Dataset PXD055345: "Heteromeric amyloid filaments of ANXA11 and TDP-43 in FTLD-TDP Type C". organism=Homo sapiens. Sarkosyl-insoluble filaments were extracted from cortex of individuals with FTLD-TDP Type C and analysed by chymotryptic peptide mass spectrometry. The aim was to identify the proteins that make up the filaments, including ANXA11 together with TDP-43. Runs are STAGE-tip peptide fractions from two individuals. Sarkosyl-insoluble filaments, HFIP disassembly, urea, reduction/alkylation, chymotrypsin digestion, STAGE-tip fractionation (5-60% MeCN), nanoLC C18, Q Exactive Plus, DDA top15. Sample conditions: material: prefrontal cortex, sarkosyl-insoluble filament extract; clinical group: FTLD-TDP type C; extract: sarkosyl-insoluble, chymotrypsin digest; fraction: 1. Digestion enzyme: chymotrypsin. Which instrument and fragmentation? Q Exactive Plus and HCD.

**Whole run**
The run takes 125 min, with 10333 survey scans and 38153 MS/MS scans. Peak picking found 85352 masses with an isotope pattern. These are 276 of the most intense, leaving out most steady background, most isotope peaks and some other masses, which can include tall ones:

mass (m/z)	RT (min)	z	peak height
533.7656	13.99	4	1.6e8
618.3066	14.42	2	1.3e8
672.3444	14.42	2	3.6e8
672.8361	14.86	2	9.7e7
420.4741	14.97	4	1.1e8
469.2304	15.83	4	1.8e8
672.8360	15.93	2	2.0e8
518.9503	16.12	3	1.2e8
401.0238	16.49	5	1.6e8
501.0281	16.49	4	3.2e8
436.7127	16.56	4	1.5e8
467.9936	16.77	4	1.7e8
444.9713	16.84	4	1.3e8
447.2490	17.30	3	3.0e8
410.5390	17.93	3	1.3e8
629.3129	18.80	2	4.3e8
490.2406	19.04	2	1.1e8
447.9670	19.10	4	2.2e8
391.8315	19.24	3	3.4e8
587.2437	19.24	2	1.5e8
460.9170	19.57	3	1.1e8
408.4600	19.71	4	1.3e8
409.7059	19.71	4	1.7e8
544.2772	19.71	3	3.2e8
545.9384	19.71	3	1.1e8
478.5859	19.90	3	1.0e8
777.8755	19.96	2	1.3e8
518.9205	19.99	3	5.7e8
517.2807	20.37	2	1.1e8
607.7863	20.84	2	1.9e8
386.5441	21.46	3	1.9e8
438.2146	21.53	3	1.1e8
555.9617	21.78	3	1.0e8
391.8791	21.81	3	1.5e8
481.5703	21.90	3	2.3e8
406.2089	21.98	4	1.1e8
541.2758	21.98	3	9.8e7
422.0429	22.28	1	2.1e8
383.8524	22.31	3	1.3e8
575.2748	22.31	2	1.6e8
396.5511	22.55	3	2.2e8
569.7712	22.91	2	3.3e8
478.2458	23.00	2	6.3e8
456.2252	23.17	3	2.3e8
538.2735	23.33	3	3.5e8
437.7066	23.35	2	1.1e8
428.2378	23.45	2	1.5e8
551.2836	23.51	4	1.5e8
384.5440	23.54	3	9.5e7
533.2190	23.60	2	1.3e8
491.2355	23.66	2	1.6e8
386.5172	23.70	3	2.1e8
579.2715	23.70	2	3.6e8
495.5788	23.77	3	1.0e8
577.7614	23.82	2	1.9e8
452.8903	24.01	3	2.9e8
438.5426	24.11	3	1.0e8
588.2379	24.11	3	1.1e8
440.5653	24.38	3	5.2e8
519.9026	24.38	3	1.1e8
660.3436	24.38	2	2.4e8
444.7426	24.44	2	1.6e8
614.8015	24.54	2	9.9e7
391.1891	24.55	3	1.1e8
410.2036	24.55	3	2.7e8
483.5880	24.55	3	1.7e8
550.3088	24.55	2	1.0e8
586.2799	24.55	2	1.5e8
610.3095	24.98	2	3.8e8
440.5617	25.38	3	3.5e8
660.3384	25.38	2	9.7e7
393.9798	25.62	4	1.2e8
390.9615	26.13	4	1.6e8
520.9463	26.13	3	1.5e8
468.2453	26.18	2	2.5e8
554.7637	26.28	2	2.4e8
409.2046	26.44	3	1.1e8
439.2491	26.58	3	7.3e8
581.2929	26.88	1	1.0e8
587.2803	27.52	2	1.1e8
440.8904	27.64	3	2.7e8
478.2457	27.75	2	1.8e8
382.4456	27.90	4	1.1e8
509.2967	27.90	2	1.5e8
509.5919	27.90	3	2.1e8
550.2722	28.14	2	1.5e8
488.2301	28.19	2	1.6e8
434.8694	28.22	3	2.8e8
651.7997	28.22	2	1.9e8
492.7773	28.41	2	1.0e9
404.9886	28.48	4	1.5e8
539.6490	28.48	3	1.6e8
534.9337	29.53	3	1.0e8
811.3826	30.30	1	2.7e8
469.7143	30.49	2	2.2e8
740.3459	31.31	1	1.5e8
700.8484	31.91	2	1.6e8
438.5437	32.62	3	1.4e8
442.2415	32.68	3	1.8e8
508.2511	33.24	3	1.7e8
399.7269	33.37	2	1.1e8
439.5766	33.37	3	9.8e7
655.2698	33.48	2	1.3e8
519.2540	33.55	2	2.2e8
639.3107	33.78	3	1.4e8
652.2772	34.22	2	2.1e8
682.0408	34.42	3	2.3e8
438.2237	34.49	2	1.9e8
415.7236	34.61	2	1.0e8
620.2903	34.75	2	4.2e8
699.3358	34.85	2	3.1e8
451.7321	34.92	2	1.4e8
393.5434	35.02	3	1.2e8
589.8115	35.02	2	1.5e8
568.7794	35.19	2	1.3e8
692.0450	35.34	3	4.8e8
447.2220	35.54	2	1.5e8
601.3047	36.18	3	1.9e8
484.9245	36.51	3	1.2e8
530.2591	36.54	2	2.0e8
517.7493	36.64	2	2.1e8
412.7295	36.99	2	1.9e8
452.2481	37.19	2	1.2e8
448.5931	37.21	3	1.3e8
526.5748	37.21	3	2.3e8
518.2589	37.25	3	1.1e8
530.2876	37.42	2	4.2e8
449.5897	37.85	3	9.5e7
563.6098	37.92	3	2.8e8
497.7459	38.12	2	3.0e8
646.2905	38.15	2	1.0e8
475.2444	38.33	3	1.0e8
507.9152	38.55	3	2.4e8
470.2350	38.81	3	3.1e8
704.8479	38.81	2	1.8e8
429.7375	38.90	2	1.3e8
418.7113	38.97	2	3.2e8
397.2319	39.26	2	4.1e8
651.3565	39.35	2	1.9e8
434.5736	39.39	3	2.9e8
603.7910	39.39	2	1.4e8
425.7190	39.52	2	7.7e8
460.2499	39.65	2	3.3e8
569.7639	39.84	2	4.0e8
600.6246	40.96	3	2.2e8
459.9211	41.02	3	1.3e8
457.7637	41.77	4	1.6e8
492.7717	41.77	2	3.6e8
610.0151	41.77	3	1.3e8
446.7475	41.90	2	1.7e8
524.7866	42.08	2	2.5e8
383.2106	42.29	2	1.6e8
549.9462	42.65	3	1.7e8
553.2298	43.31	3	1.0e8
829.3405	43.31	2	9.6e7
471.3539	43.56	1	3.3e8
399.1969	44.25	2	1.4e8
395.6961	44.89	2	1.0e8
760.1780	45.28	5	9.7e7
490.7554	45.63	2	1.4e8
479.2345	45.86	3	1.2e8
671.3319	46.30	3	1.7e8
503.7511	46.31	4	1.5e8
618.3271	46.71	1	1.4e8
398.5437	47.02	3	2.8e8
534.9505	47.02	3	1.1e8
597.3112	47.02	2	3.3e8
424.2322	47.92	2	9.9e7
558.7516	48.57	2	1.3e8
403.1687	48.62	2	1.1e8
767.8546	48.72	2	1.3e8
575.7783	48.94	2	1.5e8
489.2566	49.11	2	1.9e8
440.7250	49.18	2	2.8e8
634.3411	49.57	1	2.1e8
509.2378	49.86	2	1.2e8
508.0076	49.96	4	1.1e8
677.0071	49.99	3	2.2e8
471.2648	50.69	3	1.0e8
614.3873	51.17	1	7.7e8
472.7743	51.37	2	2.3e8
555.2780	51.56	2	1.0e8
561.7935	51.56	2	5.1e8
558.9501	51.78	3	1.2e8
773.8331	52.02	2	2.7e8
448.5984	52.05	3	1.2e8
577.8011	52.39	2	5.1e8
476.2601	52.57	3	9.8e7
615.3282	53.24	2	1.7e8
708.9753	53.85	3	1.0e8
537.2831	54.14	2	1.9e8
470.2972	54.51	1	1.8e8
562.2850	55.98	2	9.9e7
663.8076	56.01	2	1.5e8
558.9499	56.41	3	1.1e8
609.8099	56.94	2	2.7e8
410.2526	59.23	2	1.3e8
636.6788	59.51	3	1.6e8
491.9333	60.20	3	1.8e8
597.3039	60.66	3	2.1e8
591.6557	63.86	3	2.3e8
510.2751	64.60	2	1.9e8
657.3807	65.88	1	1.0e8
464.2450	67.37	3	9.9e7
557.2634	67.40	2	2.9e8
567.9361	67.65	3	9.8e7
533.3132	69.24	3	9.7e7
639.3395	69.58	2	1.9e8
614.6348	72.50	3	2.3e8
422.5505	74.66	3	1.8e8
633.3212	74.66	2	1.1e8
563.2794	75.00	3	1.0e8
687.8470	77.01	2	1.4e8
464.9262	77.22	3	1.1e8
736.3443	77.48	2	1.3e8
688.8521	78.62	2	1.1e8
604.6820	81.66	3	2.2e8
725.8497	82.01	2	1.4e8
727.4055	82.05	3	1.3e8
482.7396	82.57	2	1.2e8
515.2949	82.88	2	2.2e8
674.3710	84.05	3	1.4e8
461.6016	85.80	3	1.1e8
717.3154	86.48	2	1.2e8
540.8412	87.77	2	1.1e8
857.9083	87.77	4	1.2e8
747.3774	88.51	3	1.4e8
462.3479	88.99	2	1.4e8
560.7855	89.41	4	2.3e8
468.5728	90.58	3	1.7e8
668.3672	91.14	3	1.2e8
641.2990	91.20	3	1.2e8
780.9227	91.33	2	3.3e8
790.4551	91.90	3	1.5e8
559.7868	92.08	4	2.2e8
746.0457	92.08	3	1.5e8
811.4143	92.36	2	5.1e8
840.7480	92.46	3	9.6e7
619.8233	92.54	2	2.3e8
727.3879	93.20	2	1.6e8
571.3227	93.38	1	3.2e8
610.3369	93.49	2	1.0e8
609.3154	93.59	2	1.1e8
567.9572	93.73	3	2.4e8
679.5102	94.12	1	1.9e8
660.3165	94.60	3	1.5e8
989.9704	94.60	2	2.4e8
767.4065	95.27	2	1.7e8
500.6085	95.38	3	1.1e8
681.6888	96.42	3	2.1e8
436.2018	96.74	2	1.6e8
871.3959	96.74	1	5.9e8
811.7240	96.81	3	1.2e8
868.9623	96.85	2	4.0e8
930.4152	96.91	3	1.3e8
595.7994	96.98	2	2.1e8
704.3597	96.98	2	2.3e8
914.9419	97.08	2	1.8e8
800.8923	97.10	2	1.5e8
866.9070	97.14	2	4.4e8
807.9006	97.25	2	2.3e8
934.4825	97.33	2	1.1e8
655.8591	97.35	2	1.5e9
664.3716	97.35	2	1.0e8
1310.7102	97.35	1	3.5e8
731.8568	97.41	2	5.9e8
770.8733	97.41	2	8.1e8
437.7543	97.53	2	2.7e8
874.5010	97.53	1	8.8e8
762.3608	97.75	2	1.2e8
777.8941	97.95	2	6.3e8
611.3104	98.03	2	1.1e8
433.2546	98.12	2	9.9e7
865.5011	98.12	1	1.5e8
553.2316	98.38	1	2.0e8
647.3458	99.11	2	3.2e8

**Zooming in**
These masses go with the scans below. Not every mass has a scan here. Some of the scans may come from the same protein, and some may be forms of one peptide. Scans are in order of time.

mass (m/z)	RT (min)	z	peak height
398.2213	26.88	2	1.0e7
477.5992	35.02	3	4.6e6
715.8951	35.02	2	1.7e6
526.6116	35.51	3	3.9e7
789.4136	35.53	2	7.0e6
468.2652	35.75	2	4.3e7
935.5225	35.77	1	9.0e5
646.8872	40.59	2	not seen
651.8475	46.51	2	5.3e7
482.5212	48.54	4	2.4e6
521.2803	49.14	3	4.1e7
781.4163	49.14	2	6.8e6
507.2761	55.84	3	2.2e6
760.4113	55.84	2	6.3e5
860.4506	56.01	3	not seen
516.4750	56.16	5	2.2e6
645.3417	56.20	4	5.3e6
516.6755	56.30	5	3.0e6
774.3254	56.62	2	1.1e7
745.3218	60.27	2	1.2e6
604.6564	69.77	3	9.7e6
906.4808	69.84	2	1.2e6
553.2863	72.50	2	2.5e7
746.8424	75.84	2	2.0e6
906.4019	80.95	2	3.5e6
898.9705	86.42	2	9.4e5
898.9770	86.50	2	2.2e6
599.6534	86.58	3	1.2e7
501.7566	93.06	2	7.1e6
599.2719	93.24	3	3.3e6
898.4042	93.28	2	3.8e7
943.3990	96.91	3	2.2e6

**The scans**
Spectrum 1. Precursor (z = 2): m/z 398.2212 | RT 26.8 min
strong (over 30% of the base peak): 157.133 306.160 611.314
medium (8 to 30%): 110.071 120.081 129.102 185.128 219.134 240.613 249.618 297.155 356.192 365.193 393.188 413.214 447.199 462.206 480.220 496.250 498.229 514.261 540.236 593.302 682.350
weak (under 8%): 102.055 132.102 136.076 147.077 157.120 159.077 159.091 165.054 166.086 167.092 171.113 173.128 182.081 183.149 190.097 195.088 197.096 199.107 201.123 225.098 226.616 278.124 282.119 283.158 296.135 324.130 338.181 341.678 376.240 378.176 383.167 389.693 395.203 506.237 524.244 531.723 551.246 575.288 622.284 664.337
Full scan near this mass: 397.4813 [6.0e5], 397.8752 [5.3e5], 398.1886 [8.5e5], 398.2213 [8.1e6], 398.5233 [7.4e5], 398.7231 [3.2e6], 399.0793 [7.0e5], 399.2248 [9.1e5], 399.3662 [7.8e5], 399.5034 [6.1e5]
Identified fragments: 132.102 [y1 +L], 219.134 [y2 +S], 356.192 [y3 +H], 413.214 [y4 +G], 514.261 [y5 +T], 611.314 [y6 +P], 306.160 [y6 2+], 682.350 [y7 +A], 341.678 [y7 2+], 185.128 [b2 +IA], 664.337 [b7], 201.123 [y2-H2O], 338.181 [y3-H2O], 395.203 [y4-H2O], 496.250 [y5-H2O], 593.302 [y6-H2O], 297.155 [y6-H2O 2+], 157.133 [a2], 159.077 [int TG], 167.092 [int GH-CO], 171.113 [int PT-CO], 195.088 [int GH], 199.107 [int PT], 225.098 [int HS], 278.124 [int TGH-H2O], 282.119 [int GHS], 296.135 [int TGH], 383.167 [int TGHS], 393.188 [int PTGH], 480.220 [int PTGHS], 110.071 [immonium H]
Best hit: IAPTGHSL 0.99
From: Septin-11 (SEPTIN11, Q9NVA2) (or a close relative)

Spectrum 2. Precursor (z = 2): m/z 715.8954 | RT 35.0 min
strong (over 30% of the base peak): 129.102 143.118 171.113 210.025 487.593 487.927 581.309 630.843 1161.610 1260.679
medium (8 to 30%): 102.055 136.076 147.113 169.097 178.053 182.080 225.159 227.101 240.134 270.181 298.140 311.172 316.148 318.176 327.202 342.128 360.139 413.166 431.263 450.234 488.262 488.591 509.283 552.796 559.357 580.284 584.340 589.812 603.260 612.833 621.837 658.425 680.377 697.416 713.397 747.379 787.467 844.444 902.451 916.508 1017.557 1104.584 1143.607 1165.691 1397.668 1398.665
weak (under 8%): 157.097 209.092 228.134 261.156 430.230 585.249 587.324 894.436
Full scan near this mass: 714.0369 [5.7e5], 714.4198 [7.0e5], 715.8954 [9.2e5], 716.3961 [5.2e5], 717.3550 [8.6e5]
Identified fragments: 147.113 [y1 +K], 261.156 [y2 +N], 318.176 [y3 +G], 431.263 [y4 +I], 559.357 [y5 +K], 658.425 [y6 +V], 787.467 [y7 +E], 916.508 [y8 +E], 1017.557 [y9 +T], 509.283 [y9 2+], 1104.584 [y10 +S], 552.796 [y10 2+], 1161.610 [y11 +G], 581.309 [y11 2+], 1260.679 [y12 +V], 630.843 [y12 2+], 680.377 [y13 2+ +V], 171.113 [b2 +AV], 270.181 [b3 +V], 327.202 [b4 +G], 129.102 [y1-H2O], 1143.607 [y11-H2O], 621.837 [y12-H2O 2+], 143.118 [a2], 157.097 [int VG], 342.128 [int TEE-H2O], 360.139 [int TEE], 102.055 [immonium E]
Best hit: AVVGSTEEVKIGNK 0.99
From: Septin-11 (SEPTIN11, Q9NVA2)

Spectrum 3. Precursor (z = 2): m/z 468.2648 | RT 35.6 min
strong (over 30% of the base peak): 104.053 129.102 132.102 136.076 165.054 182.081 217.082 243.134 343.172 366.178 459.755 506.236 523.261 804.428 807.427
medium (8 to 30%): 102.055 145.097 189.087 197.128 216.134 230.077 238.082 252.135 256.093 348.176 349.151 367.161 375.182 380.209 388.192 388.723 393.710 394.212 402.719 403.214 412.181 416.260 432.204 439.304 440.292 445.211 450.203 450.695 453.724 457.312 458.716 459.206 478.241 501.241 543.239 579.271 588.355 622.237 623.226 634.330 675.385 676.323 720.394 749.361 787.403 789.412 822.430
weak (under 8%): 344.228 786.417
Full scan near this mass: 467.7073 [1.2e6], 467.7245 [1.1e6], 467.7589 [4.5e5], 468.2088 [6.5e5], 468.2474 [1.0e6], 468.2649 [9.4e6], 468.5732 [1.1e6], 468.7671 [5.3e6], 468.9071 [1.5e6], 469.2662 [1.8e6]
Identified fragments: 132.102 [y1 +L], 348.176 [y3 +SE], 720.394 [y6 +KIM], 807.427 [y7 +S], 216.134 [b2 +KS], 344.228 [b3 +K], 457.312 [b4 +I], 588.355 [b5 +M], 675.385 [b6 +S], 804.428 [b7 +E], 402.719 [b7 2+], 243.134 [y2-H2O], 789.412 [y7-H2O], 439.304 [b4-H2O], 786.417 [b7-H2O], 787.403 [b7-NH3], 393.710 [b7-H2O 2+], 459.755 [precursor-NH3 2+], 102.055 [immonium E], 104.053 [immonium M]
Best hit: KSKIMSEL 0.99
From: Septin-11 (SEPTIN11, Q9NVA2)

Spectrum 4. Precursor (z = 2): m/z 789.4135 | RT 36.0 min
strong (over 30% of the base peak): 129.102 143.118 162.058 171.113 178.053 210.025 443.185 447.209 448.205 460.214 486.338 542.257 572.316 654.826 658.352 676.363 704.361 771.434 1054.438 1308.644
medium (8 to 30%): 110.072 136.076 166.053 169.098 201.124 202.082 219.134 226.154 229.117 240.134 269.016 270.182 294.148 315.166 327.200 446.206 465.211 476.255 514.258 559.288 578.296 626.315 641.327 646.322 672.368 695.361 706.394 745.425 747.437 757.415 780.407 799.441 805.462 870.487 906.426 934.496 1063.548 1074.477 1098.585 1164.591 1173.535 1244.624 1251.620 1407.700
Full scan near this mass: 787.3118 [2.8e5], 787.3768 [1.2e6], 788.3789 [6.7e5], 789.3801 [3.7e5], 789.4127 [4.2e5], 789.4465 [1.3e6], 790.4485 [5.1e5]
Compared with scan 2, the neutral mass is about 147.04 Da heavier. The peaks in common include scan 2's b2, b3 and b4. Shifted by that mass: scan 2's y1 to 294.148 (y2 here), y3 to 465.211 (y4 here), y4 to 578.296 (y5 here), y5 to 706.394 (y6 here), y6 to 805.462 (y7 here).
Identified fragments: 166.053 [y1 +M[Oxidation]], 294.148 [y2 +K], 465.211 [y4 +GN], 578.296 [y5 +I], 706.394 [y6 +K], 805.462 [y7 +V], 934.496 [y8 +E], 1063.548 [y9 +E], 1164.591 [y10 +T], 1251.620 [y11 +S], 626.315 [y11 2+], 1308.644 [y12 +G], 654.826 [y12 2+], 1407.700 [y13 +V], 704.361 [y13 2+], 171.113 [b2 +AV], 270.182 [b3 +V], 327.200 [b4 +G], 695.361 [y13-H2O 2+], 143.118 [a2], 757.415 [precursor-CH4SO 2+], 780.407 [precursor-H2O 2+]
Best hit: AVVGSTEEVKIGNKM[Oxidation] 0.99
From: Septin-11 (SEPTIN11, Q9NVA2)

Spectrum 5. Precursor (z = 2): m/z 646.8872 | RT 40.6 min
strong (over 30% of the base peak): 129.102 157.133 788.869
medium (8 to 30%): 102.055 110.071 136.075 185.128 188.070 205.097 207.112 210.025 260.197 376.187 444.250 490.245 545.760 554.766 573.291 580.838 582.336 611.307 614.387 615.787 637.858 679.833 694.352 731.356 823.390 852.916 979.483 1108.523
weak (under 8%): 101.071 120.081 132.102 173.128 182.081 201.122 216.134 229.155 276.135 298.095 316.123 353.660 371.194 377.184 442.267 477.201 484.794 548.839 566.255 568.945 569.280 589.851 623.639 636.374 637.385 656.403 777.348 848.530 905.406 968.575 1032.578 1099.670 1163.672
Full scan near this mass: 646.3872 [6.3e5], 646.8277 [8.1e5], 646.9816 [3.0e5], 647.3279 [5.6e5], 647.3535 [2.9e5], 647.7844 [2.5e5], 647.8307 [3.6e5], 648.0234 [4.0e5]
Identified fragments: 132.102 [y1 +L], 260.197 [y2 +K], 636.374 [y5 +TM[Oxidation]K], 848.530 [y7 +LV], 1163.672 [y10 +SLD], 582.336 [y10 2+], 216.134 [b2 +KS], 444.250 [b4 +LD], 656.403 [b6 +LV], 1032.578 [b9 +TM[Oxidation]K], 580.838 [b10 2+ +K], 1099.670 [y10-CH4SO], 968.575 [b9-CH4SO], 614.387 [precursor-CH4SO 2+], 637.385 [precursor-H2O 2+]
Best hit: KSLDLVTM[Oxidation]KKL selected as M+1 0.90
From: Septin-11 (SEPTIN11, Q9NVA2) (or a close relative)

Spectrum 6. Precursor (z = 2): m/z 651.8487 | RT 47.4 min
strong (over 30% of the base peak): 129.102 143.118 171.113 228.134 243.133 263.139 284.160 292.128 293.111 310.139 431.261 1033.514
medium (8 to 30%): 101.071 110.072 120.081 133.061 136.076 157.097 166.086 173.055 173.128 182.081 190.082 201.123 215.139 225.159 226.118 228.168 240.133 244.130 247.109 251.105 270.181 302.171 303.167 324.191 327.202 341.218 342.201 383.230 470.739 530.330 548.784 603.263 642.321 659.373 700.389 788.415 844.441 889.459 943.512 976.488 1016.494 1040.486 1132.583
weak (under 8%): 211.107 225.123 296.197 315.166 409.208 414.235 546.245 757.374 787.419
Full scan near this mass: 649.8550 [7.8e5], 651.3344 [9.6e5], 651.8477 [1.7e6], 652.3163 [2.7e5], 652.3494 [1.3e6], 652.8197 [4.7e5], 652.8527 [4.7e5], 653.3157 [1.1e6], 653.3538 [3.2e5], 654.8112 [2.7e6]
Compared with scan 2, this peptide measures about 128.09 Da lighter. Recurring here: scan 2's b2, b3 and b4. Moved by the same mass: scan 2's y2 to 133.061 (y1 here), y3 to 190.082 (y2 here), y4 to 303.167 (y3 here), y5 to 431.261 (y4 here), y6 to 530.330 (y5 here).
Identified fragments: 133.061 [y1 +N], 190.082 [y2 +G], 303.167 [y3 +I], 431.261 [y4 +K], 530.330 [y5 +V], 659.373 [y6 +E], 788.415 [y7 +E], 889.459 [y8 +T], 976.488 [y9 +S], 1033.514 [y10 +G], 1132.583 [y11 +V], 171.113 [b2 +AV], 270.181 [b3 +V], 327.202 [b4 +G], 414.235 [b5 +S], 173.055 [y2-NH3], 1016.494 [y10-NH3], 143.118 [a2], 226.118 [int VGS-H2O], 244.130 [int VGS]
Best hit: AVVGSTEEVKIGN 0.99
From: Septin-11 (SEPTIN11, Q9NVA2)

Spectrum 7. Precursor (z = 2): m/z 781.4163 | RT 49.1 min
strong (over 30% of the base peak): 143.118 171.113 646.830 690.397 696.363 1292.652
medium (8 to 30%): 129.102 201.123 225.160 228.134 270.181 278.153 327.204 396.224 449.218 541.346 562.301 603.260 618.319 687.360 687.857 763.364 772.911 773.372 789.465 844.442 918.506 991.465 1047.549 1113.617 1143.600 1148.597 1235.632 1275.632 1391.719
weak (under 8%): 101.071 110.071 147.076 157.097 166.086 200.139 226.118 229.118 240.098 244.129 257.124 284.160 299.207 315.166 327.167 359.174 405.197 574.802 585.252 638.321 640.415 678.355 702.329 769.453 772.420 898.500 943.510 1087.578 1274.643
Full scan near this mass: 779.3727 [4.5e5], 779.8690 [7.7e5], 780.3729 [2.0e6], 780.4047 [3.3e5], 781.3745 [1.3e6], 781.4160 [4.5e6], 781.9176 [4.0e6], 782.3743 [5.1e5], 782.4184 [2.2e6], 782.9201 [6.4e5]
Relative to scan 4, this peptide measures about 15.99 Da lighter. The peaks in common include that scan's b2, b3 and b4. Moved by the same mass: that scan's y2 to 278.153, y4 to 449.218, y5 to 562.301, y6 to 690.397, y7 to 789.465.
Identified fragments: 278.153 [y2 +KM], 449.218 [y4 +GN], 562.301 [y5 +I], 690.397 [y6 +K], 789.465 [y7 +V], 918.506 [y8 +E], 1047.549 [y9 +E], 1148.597 [y10 +T], 574.802 [y10 2+], 1235.632 [y11 +S], 618.319 [y11 2+], 1292.652 [y12 +G], 646.830 [y12 2+], 1391.719 [y13 +V], 696.363 [y13 2+], 171.113 [b2 +AV], 270.181 [b3 +V], 327.204 [b4 +G], 773.372 [b8], 1113.617 [b11 +VKI], 1274.643 [y12-H2O], 1275.632 [y12-NH3], 638.321 [y12-NH3 2+], 687.360 [y13-H2O 2+], 687.857 [y13-NH3 2+], 396.224 [b5-H2O], 143.118 [a2], 299.207 [a4], 129.102 [int VG-CO], 157.097 [int VG], 201.123 [int EV-CO], 226.118 [int VGS-H2O], 229.118 [int EV], 244.129 [int VGS]
Best hit: AVVGSTEEVKIGNKM 0.99
From: Septin-11 (SEPTIN11, Q9NVA2)

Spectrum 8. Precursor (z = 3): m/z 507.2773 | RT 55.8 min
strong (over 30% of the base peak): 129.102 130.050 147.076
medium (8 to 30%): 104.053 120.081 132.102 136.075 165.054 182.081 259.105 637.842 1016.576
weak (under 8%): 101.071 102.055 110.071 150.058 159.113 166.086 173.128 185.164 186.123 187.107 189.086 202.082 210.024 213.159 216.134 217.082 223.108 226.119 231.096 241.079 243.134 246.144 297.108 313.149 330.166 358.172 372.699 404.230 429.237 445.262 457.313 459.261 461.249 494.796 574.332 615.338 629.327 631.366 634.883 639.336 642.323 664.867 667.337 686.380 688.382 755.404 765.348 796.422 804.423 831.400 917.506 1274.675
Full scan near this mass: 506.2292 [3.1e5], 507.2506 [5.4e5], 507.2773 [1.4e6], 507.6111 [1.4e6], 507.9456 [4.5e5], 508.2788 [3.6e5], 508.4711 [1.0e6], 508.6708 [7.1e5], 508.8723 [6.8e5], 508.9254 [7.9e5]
Compared with scan 3, this peptide measures about 584.30 Da heavier. The peaks in common include scan 3's b2, b4 and b7.
Identified fragments: 147.076 [y1 +Q], 246.144 [y2 +V], 216.134 [b2 +KS], 457.313 [b4 +KI], 804.423 [b7 +MSE], 917.506 [b8 +L], 459.261 [b8 2+], 1016.576 [b9 +V], 1274.675 [b12 +SNG], 637.842 [b12 2+], 130.050 [y1-NH3], 629.327 [b12-NH3 2+], 159.113 [int VS-CO], 185.164 [int LV-CO], 187.107 [int VS], 189.086 [int SE-CO], 202.082 [int SN], 213.159 [int LV], 217.082 [int SE], 243.134 [int EL], 259.105 [int SNG], 330.166 [int SEL], 358.172 [int VSNG], 429.237 [int SELV], 101.071 [immonium Q], 102.055 [immonium E], 104.053 [immonium M]
Best hit: KSKIMSELVSNGVQ 0.99
From: Septin-11 (SEPTIN11, Q9NVA2)

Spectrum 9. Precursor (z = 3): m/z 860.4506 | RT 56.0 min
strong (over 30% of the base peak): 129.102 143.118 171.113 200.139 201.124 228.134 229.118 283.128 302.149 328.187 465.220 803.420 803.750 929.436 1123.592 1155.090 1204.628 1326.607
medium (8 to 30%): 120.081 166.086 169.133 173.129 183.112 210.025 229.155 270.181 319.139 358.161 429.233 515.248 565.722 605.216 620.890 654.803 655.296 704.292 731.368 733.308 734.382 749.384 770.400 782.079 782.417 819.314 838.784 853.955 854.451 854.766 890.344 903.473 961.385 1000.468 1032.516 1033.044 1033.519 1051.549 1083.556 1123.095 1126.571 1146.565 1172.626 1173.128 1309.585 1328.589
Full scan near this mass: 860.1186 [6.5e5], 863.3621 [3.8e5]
Identified fragments: 302.149 [y2 +PW], 465.220 [y3 +Y], 749.384 [y5 +RQ], 853.955 [y14 2+], 1126.571 [y19 2+], 1155.090 [y20 2+ +G], 1204.628 [y21 2+ +V], 803.420 [y21 3+], 171.113 [b2 +AV], 270.181 [b3 +V], 1123.095 [y20-CH4SO 2+], 1146.565 [y20-NH3 2+], 1172.626 [y21-CH4SO 2+], 143.118 [a2], 838.784 [precursor-CH4SO 3+], 854.451 [precursor-NH3 3+], 358.161 [int EEV], 803.750 [y21 3+ iso1], 1123.592 [y20-CH4SO 2+ iso1], 1173.128 [y21-CH4SO 2+ iso1]
Best hit: AVVGSTEEVKIGNKM[Oxidation]AKARQYPW selected as M+1 0.90
From: Septin-11 (SEPTIN11, Q9NVA2)

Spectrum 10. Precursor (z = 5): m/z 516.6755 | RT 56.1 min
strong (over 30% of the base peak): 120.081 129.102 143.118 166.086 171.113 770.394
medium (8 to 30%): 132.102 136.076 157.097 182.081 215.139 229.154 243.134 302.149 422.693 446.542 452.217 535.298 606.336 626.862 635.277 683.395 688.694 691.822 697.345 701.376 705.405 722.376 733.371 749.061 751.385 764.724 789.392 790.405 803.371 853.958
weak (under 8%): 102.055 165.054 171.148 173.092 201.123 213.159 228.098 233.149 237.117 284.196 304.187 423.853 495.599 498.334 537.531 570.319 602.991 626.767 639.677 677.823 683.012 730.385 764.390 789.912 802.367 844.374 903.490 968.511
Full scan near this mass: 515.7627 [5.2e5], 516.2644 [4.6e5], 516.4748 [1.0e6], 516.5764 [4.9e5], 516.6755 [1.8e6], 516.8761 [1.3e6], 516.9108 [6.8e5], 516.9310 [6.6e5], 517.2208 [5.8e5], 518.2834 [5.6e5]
Identified fragments: 302.149 [y2 +PW], 733.371 [y12 2+], 789.912 [y13 2+ +I], 853.958 [y14 2+ +K], 903.490 [y15 2+ +V], 688.694 [y17 3+ +EE], 722.376 [y18 3+ +T], 751.385 [y19 3+ +S], 770.394 [y20 3+ +G], 171.113 [b2 +AV], 701.376 [y12-CH4SO 2+], 143.118 [a2], 102.055 [immonium E], 136.076 [immonium Y]
Best hit: AVVGSTEEVKIGNKM[Oxidation]AKARQYPW selected as M+1 0.90
From: Septin-11 (SEPTIN11, Q9NVA2)

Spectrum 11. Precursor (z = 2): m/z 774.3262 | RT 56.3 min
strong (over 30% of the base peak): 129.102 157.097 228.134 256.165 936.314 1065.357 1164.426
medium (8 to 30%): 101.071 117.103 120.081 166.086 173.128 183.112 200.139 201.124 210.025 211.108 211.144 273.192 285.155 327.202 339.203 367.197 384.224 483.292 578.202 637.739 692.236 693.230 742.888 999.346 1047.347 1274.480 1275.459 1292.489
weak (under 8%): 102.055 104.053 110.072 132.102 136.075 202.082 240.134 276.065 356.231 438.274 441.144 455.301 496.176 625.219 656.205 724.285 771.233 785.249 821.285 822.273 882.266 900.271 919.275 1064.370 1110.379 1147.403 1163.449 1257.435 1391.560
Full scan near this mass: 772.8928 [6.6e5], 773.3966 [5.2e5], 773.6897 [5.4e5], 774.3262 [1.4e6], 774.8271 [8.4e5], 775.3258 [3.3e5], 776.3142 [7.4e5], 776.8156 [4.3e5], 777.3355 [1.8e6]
Identified fragments: 166.086 [y1 +F], 441.144 [y3 +C[Carbamidomethyl]D], 578.202 [y4 +H], 693.230 [y5 +N[Deamidated]], 822.273 [y6 +E], 936.314 [y7 +N], 1065.357 [y8 +E], 1164.426 [y9 +V], 1292.489 [y10 +Q], 1391.560 [y11 +V], 157.097 [b2 +GV], 256.165 [b3 +V], 384.224 [b4 +Q], 483.292 [b5 +V], 1047.347 [y8-H2O], 1147.403 [y9-NH3], 1274.480 [y10-H2O], 1275.459 [y10-NH3], 637.739 [y10-H2O 2+], 367.197 [b4-NH3], 129.102 [a2], 356.231 [a4], 455.301 [a5], 200.139 [int VQ-CO], 228.134 [int VQ], 276.065 [int C[Carbamidomethyl]D], 327.202 [int VVQ], 496.176 [int NEN[Deamidated]H], 101.071 [immonium Q], 102.055 [immonium E], 110.072 [immonium H], 120.081 [immonium F]
Best hit: GVVQVENEN[Deamidated]HC[Carbamidomethyl]DF 0.80; GVVQVEN[Deamidated]ENHC[Carbamidomethyl]DF 0.20
Positional isomers that this scan does not fully resolve.
From: Septin-11 (SEPTIN11, Q9NVA2) (or a close relative)

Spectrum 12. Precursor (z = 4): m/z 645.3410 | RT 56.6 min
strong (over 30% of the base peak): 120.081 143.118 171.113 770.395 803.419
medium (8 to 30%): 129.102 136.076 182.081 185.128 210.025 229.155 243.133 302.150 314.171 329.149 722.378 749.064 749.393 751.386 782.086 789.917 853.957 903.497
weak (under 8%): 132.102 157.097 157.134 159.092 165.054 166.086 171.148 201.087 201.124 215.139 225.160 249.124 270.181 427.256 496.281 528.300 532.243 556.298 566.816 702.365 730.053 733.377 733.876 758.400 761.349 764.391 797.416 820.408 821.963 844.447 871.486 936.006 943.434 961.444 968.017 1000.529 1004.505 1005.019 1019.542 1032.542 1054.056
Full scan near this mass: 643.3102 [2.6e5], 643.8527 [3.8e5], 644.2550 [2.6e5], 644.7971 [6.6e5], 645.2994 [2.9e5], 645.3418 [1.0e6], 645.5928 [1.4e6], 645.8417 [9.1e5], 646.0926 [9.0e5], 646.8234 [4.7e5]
Identified fragments: 302.150 [y2 +PW], 820.408 [y6], 1019.542 [y8 +AK], 733.377 [y12 2+], 789.917 [y13 2+ +I], 853.957 [y14 2+ +K], 903.497 [y15 2+ +V], 968.017 [y16 2+ +E], 1032.542 [y17 2+ +E], 722.378 [y18 3+ +T], 751.386 [y19 3+ +S], 770.395 [y20 3+ +G], 803.419 [y21 3+ +V], 171.113 [b2 +AV], 270.181 [b3 +V], 1000.529 [b10], 821.963 [y14-CH4SO 2+], 143.118 [a2], 129.102 [int VG-CO], 157.097 [int VG], 136.076 [immonium Y], 159.092 [immonium W], 733.876 [y12 2+ iso1]
Best hit: AVVGSTEEVKIGNKM[Oxidation]AKARQYPW 0.99
From: Septin-11 (SEPTIN11, Q9NVA2)

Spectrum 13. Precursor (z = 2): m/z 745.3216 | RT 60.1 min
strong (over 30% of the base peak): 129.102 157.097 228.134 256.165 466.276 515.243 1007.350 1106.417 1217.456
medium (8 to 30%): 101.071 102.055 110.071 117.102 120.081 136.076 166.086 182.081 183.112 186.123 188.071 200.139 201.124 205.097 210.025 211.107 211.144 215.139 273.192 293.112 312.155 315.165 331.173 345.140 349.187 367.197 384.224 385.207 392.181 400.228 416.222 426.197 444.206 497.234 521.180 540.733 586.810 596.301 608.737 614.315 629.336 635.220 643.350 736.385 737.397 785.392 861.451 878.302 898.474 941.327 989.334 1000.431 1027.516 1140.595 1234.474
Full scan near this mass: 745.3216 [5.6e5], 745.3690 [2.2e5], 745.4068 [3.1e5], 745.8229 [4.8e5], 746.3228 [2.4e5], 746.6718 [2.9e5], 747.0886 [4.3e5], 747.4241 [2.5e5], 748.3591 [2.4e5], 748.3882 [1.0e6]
Identified fragments: 166.086 [y1 +F], 521.180 [y4 +HCD], 635.220 [y5 +N], 878.302 [y7 +NE], 1007.350 [y8 +E], 1106.417 [y9 +V], 1234.474 [y10 +Q], 157.097 [b2 +GV], 256.165 [b3 +V], 384.224 [b4 +Q], 989.334 [y8-H2O], 1217.456 [y10-NH3], 608.737 [y10-H2O 2+], 367.197 [b4-NH3], 129.102 [a2], 101.071 [immonium Q], 102.055 [immonium E], 110.071 [immonium H], 120.081 [immonium F]
Best hit: GVVQVENENHCDF 0.99
From: Septin-11 (SEPTIN11, Q9NVA2) (or a close relative)

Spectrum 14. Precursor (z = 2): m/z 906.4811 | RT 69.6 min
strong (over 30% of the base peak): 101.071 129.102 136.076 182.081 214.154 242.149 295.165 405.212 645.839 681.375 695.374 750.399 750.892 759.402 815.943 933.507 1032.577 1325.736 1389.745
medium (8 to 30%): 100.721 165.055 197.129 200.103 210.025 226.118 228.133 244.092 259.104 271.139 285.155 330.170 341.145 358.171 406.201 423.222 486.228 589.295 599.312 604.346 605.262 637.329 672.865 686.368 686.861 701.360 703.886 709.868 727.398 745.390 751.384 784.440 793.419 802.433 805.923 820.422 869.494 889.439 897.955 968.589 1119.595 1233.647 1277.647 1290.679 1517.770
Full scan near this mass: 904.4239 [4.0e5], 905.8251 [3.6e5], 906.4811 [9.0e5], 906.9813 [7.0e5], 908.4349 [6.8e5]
Identified fragments: 182.081 [y1 +Y], 295.165 [y2 +I], 423.222 [y3 +Q], 604.346 [b5], 820.422 [b7 +SE], 933.507 [b8 +L], 1032.577 [b9 +V], 1233.647 [b11 +SN], 1290.679 [b12 +G], 645.839 [b12 2+], 1389.745 [b13 +V], 695.374 [b13 2+], 759.402 [b14 2+ +Q], 815.943 [b15 2+ +I], 405.212 [y3-H2O], 406.201 [y3-NH3], 637.329 [b12-NH3 2+], 1325.736 [b13-CH4SO], 686.368 [b13-H2O 2+], 686.861 [b13-NH3 2+], 750.399 [b14-H2O 2+], 750.892 [b14-NH3 2+], 214.154 [int QI-CO], 228.133 [int VQ], 242.149 [int QI], 259.104 [int SNG], 271.139 [int NGV], 285.155 [int GVQ], 358.171 [int VSNG], 101.071 [immonium Q], 136.076 [immonium Y]
Best hit: KSKIM[Oxidation]SELVSNGVQIY 0.99
From: Septin-11 (SEPTIN11, Q9NVA2)

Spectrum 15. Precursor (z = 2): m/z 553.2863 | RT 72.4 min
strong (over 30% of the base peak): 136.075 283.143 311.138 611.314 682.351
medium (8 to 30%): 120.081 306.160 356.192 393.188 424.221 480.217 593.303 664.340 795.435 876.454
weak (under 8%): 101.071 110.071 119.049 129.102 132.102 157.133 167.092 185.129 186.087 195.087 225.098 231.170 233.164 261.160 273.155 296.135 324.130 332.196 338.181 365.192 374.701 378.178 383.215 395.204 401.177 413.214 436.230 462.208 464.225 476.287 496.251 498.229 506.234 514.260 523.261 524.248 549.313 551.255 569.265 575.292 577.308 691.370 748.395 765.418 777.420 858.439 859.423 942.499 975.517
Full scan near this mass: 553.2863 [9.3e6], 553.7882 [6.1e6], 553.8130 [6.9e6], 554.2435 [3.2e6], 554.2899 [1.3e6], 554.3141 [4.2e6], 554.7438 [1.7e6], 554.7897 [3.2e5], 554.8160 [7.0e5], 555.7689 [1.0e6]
Relative to scan 1, the neutral mass is about 310.13 Da heavier. The peaks in common include scan 1's y1, y3, y4, y5, y6, y6 2+ and y7.
Identified fragments: 132.102 [y1 +L], 356.192 [y3 +HS], 413.214 [y4 +G], 514.260 [y5 +T], 611.314 [y6 +P], 306.160 [y6 2+], 682.351 [y7 +A], 795.435 [y8 +I], 942.499 [y9 +F], 311.138 [b2 +YF], 424.221 [b3 +I], 338.181 [y3-H2O], 395.204 [y4-H2O], 496.251 [y5-H2O], 593.303 [y6-H2O], 664.340 [y7-H2O], 777.420 [y8-H2O], 283.143 [a2], 157.133 [int IA-CO], 167.092 [int GH-CO], 185.129 [int IA], 195.087 [int GH], 225.098 [int HS], 233.164 [int FI-CO], 261.160 [int FI], 296.135 [int TGH], 332.196 [int FIA], 393.188 [int PTGH], 480.217 [int PTGHS], 110.071 [immonium H], 120.081 [immonium F], 136.075 [immonium Y]
Best hit: YFIAPTGHSL 0.99
From: Septin-11 (SEPTIN11, Q9NVA2) (or a close relative)

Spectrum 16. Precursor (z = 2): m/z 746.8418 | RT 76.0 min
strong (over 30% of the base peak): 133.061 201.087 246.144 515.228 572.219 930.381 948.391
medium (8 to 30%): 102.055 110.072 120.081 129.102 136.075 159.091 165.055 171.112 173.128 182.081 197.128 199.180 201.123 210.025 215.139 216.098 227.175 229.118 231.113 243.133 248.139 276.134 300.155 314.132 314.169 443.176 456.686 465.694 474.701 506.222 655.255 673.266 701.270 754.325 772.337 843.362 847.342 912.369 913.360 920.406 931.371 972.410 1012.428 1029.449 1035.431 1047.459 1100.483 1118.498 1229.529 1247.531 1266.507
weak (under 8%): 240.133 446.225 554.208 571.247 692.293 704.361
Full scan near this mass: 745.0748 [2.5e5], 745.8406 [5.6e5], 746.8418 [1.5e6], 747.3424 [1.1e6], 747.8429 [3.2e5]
Identified fragments: 133.061 [y1 +N], 246.144 [y2 +I], 446.225 [y4 +AE], 276.134 [b2 +QF], 847.342 [b7], 948.391 [b8 +T], 1047.459 [b9 +V], 1118.498 [b10 +A], 1247.531 [b11 +E], 229.118 [y2-NH3], 571.247 [b5-H2O], 701.270 [b6-NH3], 930.381 [b8-H2O], 931.371 [b8-NH3], 1029.449 [b9-H2O], 1100.483 [b10-H2O], 1229.529 [b11-H2O], 248.139 [a2], 300.155 [int VAE], 314.132 [int PTD], 314.169 [int AEI], 443.176 [int PTDE], 572.219 [int PTDEE], 673.266 [int PTDEET], 102.055 [immonium E], 120.081 [immonium F]
Best hit: QFPTDEETVAEIN 0.99
From: Septin-11 (SEPTIN11, Q9NVA2)

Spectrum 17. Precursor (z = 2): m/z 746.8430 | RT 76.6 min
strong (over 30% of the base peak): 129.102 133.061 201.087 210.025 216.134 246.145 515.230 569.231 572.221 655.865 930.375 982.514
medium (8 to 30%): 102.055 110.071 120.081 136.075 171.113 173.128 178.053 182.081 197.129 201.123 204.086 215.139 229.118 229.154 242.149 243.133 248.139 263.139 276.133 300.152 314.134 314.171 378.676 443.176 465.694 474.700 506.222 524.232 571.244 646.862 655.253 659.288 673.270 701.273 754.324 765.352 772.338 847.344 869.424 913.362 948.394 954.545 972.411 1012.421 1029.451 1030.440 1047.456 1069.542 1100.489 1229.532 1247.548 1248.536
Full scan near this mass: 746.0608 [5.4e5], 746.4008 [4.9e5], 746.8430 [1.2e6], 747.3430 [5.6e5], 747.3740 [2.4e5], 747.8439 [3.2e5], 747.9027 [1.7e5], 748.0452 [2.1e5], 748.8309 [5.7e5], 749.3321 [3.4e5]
The same precursor as scan 16. Recurring here: scan 16's b2, b7, b8, b9, b11, y1 and y2.
Identified fragments: 133.061 [y1 +N], 246.145 [y2 +I], 276.133 [b2 +QF], 847.344 [b7], 948.394 [b8 +T], 1047.456 [b9 +V], 1247.548 [b11 +AE], 229.118 [y2-NH3], 571.244 [b5-H2O], 701.273 [b6-NH3], 930.375 [b8-H2O], 1029.451 [b9-H2O], 1030.440 [b9-NH3], 1100.489 [b10-H2O], 1229.532 [b11-H2O], 248.139 [a2], 314.134 [int PTD], 314.171 [int AEI], 443.176 [int PTDE], 572.221 [int PTDEE], 673.270 [int PTDEET], 102.055 [immonium E], 120.081 [immonium F]
Best hit: QFPTDEETVAEIN 0.99
From: Septin-11 (SEPTIN11, Q9NVA2)

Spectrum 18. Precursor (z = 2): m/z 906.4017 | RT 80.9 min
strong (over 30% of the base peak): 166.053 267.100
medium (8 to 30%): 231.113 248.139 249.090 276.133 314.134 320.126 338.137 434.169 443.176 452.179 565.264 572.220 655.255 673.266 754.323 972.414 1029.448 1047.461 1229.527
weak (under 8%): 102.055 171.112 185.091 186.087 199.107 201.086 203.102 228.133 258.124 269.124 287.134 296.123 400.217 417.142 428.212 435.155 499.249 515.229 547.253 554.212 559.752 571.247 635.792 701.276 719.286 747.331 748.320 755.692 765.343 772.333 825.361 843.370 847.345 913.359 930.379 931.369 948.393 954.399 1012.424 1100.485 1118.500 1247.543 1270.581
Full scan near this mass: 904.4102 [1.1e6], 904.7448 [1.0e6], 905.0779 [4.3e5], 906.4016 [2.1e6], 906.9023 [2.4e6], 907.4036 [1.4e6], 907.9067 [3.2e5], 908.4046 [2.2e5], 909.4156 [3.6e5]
Against scan 17, this peptide measures about 319.12 Da heavier. Recurring here: that scan's b2, b7, b8, b9 and b11. Shifted by that mass: scan 17's y1 to 452.179 (y4 here), y2 to 565.264 (y5 here).
Identified fragments: 166.053 [y1 +M[Oxidation]], 267.100 [y2 +T], 338.137 [y3 +A], 452.179 [y4 +N], 565.264 [y5 +I], 765.343 [y7 +AE], 276.133 [b2 +QF], 847.345 [b7], 948.393 [b8 +T], 1047.461 [b9 +V], 1118.500 [b10 +A], 1247.543 [b11 +E], 203.102 [y2-CH4SO], 249.090 [y2-H2O], 320.126 [y3-H2O], 434.169 [y4-H2O], 435.155 [y4-NH3], 547.253 [y5-H2O], 747.331 [y7-H2O], 748.320 [y7-NH3], 258.124 [b2-H2O], 571.247 [b5-H2O], 701.276 [b6-NH3], 930.379 [b8-H2O], 931.369 [b8-NH3], 1029.448 [b9-H2O], 1100.485 [b10-H2O], 1229.527 [b11-H2O], 248.139 [a2], 171.112 [int VA], 186.087 [int NA], 199.107 [int PT], 201.086 [int AE], 228.133 [int IN], 269.124 [int NAT-H2O], 287.134 [int NAT], 296.123 [int PTD-H2O], 314.134 [int PTD], 400.217 [int INAT], 428.212 [int AEIN], 443.176 [int PTDE], 572.220 [int PTDEE], 673.266 [int PTDEET], 102.055 [immonium E]
Best hit: QFPTDEETVAEINATM[Oxidation] 0.99
From: Septin-11 (SEPTIN11, Q9NVA2)

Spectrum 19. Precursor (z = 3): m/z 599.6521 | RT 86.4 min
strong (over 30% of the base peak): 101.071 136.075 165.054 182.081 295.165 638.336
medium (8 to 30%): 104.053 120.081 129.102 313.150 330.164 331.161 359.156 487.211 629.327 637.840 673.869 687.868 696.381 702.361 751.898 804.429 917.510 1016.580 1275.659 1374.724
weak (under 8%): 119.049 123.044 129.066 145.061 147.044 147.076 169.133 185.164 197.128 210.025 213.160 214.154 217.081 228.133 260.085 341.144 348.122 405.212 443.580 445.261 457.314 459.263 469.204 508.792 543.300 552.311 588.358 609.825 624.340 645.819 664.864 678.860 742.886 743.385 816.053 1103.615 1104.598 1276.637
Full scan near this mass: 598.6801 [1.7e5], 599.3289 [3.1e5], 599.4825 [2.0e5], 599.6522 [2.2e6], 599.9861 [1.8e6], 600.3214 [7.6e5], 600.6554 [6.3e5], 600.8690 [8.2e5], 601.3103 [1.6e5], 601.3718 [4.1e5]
Against scan 14, this peptide measures about 15.01 Da lighter. The peaks in common include that scan's y1 and y2. Moved by the same mass, divided by the ion's charge: that scan's b12 to 1275.659, b12 2+ to 638.336, b13 to 1374.724, b13 2+ to 687.868, b14 2+ to 751.898.
Identified fragments: 182.081 [y1 +Y], 295.165 [y2 +I], 457.314 [b4], 588.358 [b5 +M], 804.429 [b7 +SE], 917.510 [b8 +L], 459.263 [b8 2+], 1016.580 [b9 +V], 508.792 [b9 2+], 1103.615 [b10 +S], 552.311 [b10 2+], 609.825 [b11 2+ +N[Deamidated]], 1275.659 [b12 +G], 638.336 [b12 2+], 1374.724 [b13 +V], 687.868 [b13 2+], 751.898 [b14 2+ +Q], 405.212 [y3-H2O], 543.300 [b10-H2O 2+], 629.327 [b12-H2O 2+], 678.860 [b13-H2O 2+], 742.886 [b14-H2O 2+], 743.385 [b14-NH3 2+], 185.164 [int LV-CO], 213.160 [int LV], 217.081 [int SE], 228.133 [int VQ], 260.085 [int SN[Deamidated]G], 330.164 [int SEL], 348.122 [int MSE], 359.156 [int VSN[Deamidated]G], 101.071 [immonium Q], 104.053 [immonium M], 136.075 [immonium Y]
Best hit: KSKIMSELVSN[Deamidated]GVQIY 0.98
From: Septin-11 (SEPTIN11, Q9NVA2)

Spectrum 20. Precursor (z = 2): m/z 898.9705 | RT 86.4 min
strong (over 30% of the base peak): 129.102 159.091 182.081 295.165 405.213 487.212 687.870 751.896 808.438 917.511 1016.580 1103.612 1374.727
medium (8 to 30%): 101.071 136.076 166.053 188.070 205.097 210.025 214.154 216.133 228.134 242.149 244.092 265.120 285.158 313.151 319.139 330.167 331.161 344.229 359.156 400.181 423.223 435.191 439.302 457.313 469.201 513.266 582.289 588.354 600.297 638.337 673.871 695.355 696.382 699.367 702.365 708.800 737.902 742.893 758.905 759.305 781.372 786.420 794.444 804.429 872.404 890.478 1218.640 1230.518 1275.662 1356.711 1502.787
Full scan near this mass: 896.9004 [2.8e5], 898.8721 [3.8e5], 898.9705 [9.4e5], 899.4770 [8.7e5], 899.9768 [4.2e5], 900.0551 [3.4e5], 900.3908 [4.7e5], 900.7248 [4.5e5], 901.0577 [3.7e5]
Same neutral mass as scan 19, at another charge and at about the same time. Shared peaks include that scan's b10, b12, b12 2+, b13, b13 2+, b14 2+, y1 and y2.
Identified fragments: 182.081 [y1 +Y], 295.165 [y2 +I], 423.223 [y3 +Q], 781.372 [y7], 216.133 [b2 +KS], 344.229 [b3 +K], 457.313 [b4 +I], 588.354 [b5 +M], 804.429 [b7 +SE], 917.511 [b8 +L], 1016.580 [b9 +V], 1103.612 [b10 +S], 1218.640 [b11 +N[Deamidated]], 1275.662 [b12 +G], 638.337 [b12 2+], 1374.727 [b13 +V], 687.870 [b13 2+], 1502.787 [b14 +Q], 751.896 [b14 2+], 808.438 [b15 2+ +I], 405.213 [y3-H2O], 439.302 [b4-H2O], 786.420 [b7-H2O], 1356.711 [b13-H2O], 742.893 [b14-H2O 2+], 214.154 [int QI-CO], 228.134 [int VQ], 242.149 [int QI], 285.158 [int GVQ], 330.167 [int SEL], 359.156 [int VSN[Deamidated]G], 400.181 [int N[Deamidated]GVQ], 101.071 [immonium Q], 136.076 [immonium Y]
Best hit: KSKIMSELVSN[Deamidated]GVQIY 0.90
From: Septin-11 (SEPTIN11, Q9NVA2)

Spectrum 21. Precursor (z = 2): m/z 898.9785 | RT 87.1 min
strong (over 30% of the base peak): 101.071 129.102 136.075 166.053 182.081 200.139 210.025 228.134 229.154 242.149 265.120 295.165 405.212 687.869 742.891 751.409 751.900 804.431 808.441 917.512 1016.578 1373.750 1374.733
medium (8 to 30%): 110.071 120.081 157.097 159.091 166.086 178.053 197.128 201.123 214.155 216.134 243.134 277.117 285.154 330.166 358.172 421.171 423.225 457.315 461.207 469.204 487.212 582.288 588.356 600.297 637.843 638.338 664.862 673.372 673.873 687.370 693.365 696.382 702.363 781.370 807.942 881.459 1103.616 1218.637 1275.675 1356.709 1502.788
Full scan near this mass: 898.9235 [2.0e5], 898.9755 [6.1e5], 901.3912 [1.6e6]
Same neutral mass as scan 19, in a different charge state. Recurring here: that scan's b10, b12, b12 2+, b13, b13 2+, b14 2+, y1 and y2.
Identified fragments: 182.081 [y1 +Y], 295.165 [y2 +I], 423.225 [y3 +Q], 781.370 [y7], 216.134 [b2 +KS], 457.315 [b4 +KI], 588.356 [b5 +M], 804.431 [b7 +SE], 917.512 [b8 +L], 1016.578 [b9 +V], 1103.616 [b10 +S], 1218.637 [b11 +N[Deamidated]], 1275.675 [b12 +G], 638.338 [b12 2+], 1374.733 [b13 +V], 687.869 [b13 2+], 1502.788 [b14 +Q], 751.900 [b14 2+], 808.441 [b15 2+ +I], 405.212 [y3-H2O], 1356.709 [b13-H2O], 742.891 [b14-H2O 2+], 129.102 [int GV-CO], 157.097 [int GV], 200.139 [int VQ-CO], 214.155 [int QI-CO], 228.134 [int VQ], 242.149 [int QI], 243.134 [int EL], 285.154 [int GVQ], 330.166 [int SEL], 461.207 [int IMSE], 101.071 [immonium Q], 136.075 [immonium Y]
Best hit: KSKIMSELVSN[Deamidated]GVQIY 0.98
From: Septin-11 (SEPTIN11, Q9NVA2)

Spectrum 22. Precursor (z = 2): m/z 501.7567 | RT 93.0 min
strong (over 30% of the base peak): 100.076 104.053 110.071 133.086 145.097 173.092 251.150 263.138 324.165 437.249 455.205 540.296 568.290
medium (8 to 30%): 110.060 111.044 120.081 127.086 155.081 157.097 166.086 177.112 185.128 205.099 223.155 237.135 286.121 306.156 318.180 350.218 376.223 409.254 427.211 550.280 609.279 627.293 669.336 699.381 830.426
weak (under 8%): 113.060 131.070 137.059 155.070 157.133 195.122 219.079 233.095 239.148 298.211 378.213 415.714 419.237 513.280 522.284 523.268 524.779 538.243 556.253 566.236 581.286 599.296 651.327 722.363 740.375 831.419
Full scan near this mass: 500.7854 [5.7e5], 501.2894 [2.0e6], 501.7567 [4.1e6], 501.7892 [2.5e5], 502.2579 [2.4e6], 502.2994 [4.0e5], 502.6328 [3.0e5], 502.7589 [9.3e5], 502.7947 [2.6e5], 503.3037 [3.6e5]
Identified fragments: 166.086 [y1 +F], 263.138 [y2 +P], 376.223 [y3 +L], 513.280 [y4 +H], 699.381 [y6 +SV], 830.426 [y7 +M], 415.714 [y7 2+], 173.092 [b2 +AT], 627.293 [b6], 740.375 [b7 +L], 155.081 [b2-H2O], 286.121 [b3-H2O], 609.279 [b6-H2O], 722.363 [b7-H2O], 145.097 [a2], 599.296 [a6], 306.156 [int SVH-H2O], 324.165 [int SVH], 350.218 [int VHL], 437.249 [int SVHL], 455.205 [int MSVH], 104.053 [immonium M], 110.071 [immonium H], 120.081 [immonium F]
Best hit: ATMSVHLPF 0.99
From: Septin-11 (SEPTIN11, Q9NVA2)

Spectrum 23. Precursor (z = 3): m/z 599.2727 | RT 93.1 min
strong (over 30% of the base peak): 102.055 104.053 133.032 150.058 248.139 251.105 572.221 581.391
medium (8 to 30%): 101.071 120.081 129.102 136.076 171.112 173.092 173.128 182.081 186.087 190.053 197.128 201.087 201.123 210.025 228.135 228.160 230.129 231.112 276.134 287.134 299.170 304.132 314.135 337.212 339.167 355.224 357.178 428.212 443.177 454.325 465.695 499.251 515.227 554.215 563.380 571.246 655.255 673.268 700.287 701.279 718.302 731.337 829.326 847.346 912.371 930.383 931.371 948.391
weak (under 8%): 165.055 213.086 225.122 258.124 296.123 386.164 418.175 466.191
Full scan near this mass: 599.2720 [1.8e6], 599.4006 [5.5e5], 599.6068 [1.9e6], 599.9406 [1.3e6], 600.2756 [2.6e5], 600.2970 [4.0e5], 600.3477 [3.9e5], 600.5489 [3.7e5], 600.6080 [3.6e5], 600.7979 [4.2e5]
Relative to scan 18, this peptide measures about 15.99 Da lighter. The peaks in common include scan 18's b2, b7 and b8. Shifted by that mass: scan 18's y1 to 150.058, y2 to 251.105.
Identified fragments: 150.058 [y1 +M], 251.105 [y2 +T], 276.134 [b2 +QF], 718.302 [b6], 847.346 [b7 +E], 948.391 [b8 +T], 304.132 [y3-H2O], 418.175 [y4-H2O], 731.337 [y7-H2O], 258.124 [b2-H2O], 571.246 [b5-H2O], 700.287 [b6-H2O], 701.279 [b6-NH3], 829.326 [b7-H2O], 930.383 [b8-H2O], 931.371 [b8-NH3], 101.071 [a1], 248.139 [a2], 287.134 [int NAT], 296.123 [int PTD-H2O], 299.170 [int INA], 314.135 [int PTD], 339.167 [int EIN-H2O], 357.178 [int EIN], 428.212 [int AEIN], 443.177 [int PTDE], 572.221 [int PTDEE], 673.268 [int PTDEET], 102.055 [immonium E], 104.053 [immonium M], 120.081 [immonium F]
Best hit: QFPTDEETVAEINATM 0.90
From: Septin-11 (SEPTIN11, Q9NVA2)

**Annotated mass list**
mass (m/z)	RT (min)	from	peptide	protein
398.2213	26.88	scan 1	IAPTGHSL	SEPTIN11 (or a close relative)
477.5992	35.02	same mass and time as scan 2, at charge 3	AVVGSTEEVKIGNK	SEPTIN11
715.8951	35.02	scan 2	AVVGSTEEVKIGNK	SEPTIN11
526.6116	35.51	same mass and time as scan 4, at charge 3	AVVGSTEEVKIGNKM[Oxidation]	SEPTIN11
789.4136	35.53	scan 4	AVVGSTEEVKIGNKM[Oxidation]	SEPTIN11
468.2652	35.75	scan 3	KSKIMSEL	SEPTIN11
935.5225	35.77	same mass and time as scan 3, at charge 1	KSKIMSEL	SEPTIN11
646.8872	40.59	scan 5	KSLDLVTM[Oxidation]KKL selected as M+1	SEPTIN11 (or a close relative)
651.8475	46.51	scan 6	AVVGSTEEVKIGN	SEPTIN11
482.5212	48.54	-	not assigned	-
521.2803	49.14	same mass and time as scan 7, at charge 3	AVVGSTEEVKIGNKM	SEPTIN11
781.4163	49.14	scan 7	AVVGSTEEVKIGNKM	SEPTIN11
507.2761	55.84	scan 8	KSKIMSELVSNGVQ	SEPTIN11
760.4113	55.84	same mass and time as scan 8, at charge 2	KSKIMSELVSNGVQ	SEPTIN11
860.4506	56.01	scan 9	AVVGSTEEVKIGNKM[Oxidation]AKARQYPW selected as M+1	SEPTIN11
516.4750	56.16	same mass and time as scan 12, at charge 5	AVVGSTEEVKIGNKM[Oxidation]AKARQYPW	SEPTIN11
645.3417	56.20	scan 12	AVVGSTEEVKIGNKM[Oxidation]AKARQYPW	SEPTIN11
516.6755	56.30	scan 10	AVVGSTEEVKIGNKM[Oxidation]AKARQYPW selected as M+1	SEPTIN11
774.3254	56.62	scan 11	GVVQVENEN[Deamidated]HC[Carbamidomethyl]DF (site uncertain)	SEPTIN11 (or a close relative)
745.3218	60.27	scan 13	GVVQVENENHCDF	SEPTIN11 (or a close relative)
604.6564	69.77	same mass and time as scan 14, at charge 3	KSKIM[Oxidation]SELVSNGVQIY	SEPTIN11
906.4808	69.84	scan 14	KSKIM[Oxidation]SELVSNGVQIY	SEPTIN11
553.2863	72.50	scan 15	YFIAPTGHSL	SEPTIN11 (or a close relative)
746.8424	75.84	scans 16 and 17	QFPTDEETVAEIN	SEPTIN11
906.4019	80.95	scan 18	QFPTDEETVAEINATM[Oxidation]	SEPTIN11
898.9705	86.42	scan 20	KSKIMSELVSN[Deamidated]GVQIY	SEPTIN11
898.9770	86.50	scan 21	KSKIMSELVSN[Deamidated]GVQIY	SEPTIN11
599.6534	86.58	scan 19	KSKIMSELVSN[Deamidated]GVQIY	SEPTIN11
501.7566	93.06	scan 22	ATMSVHLPF	SEPTIN11
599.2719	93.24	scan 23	QFPTDEETVAEINATM	SEPTIN11
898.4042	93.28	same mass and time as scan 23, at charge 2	QFPTDEETVAEINATM	SEPTIN11
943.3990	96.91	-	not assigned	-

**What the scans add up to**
- Scans 1, 2, 3, 4, 5, 6, 7, 8, 9, 10, 11, 12, 13, 14, 15, 16, 17, 18, 19, 20, 21, 22 and 23: 14 peptides of Septin-11 (SEPTIN11, Q9NVA2). These scans cover residues 152-172 and 197-270 of its 429 residues. 4 of the peptides could also come from a close relative.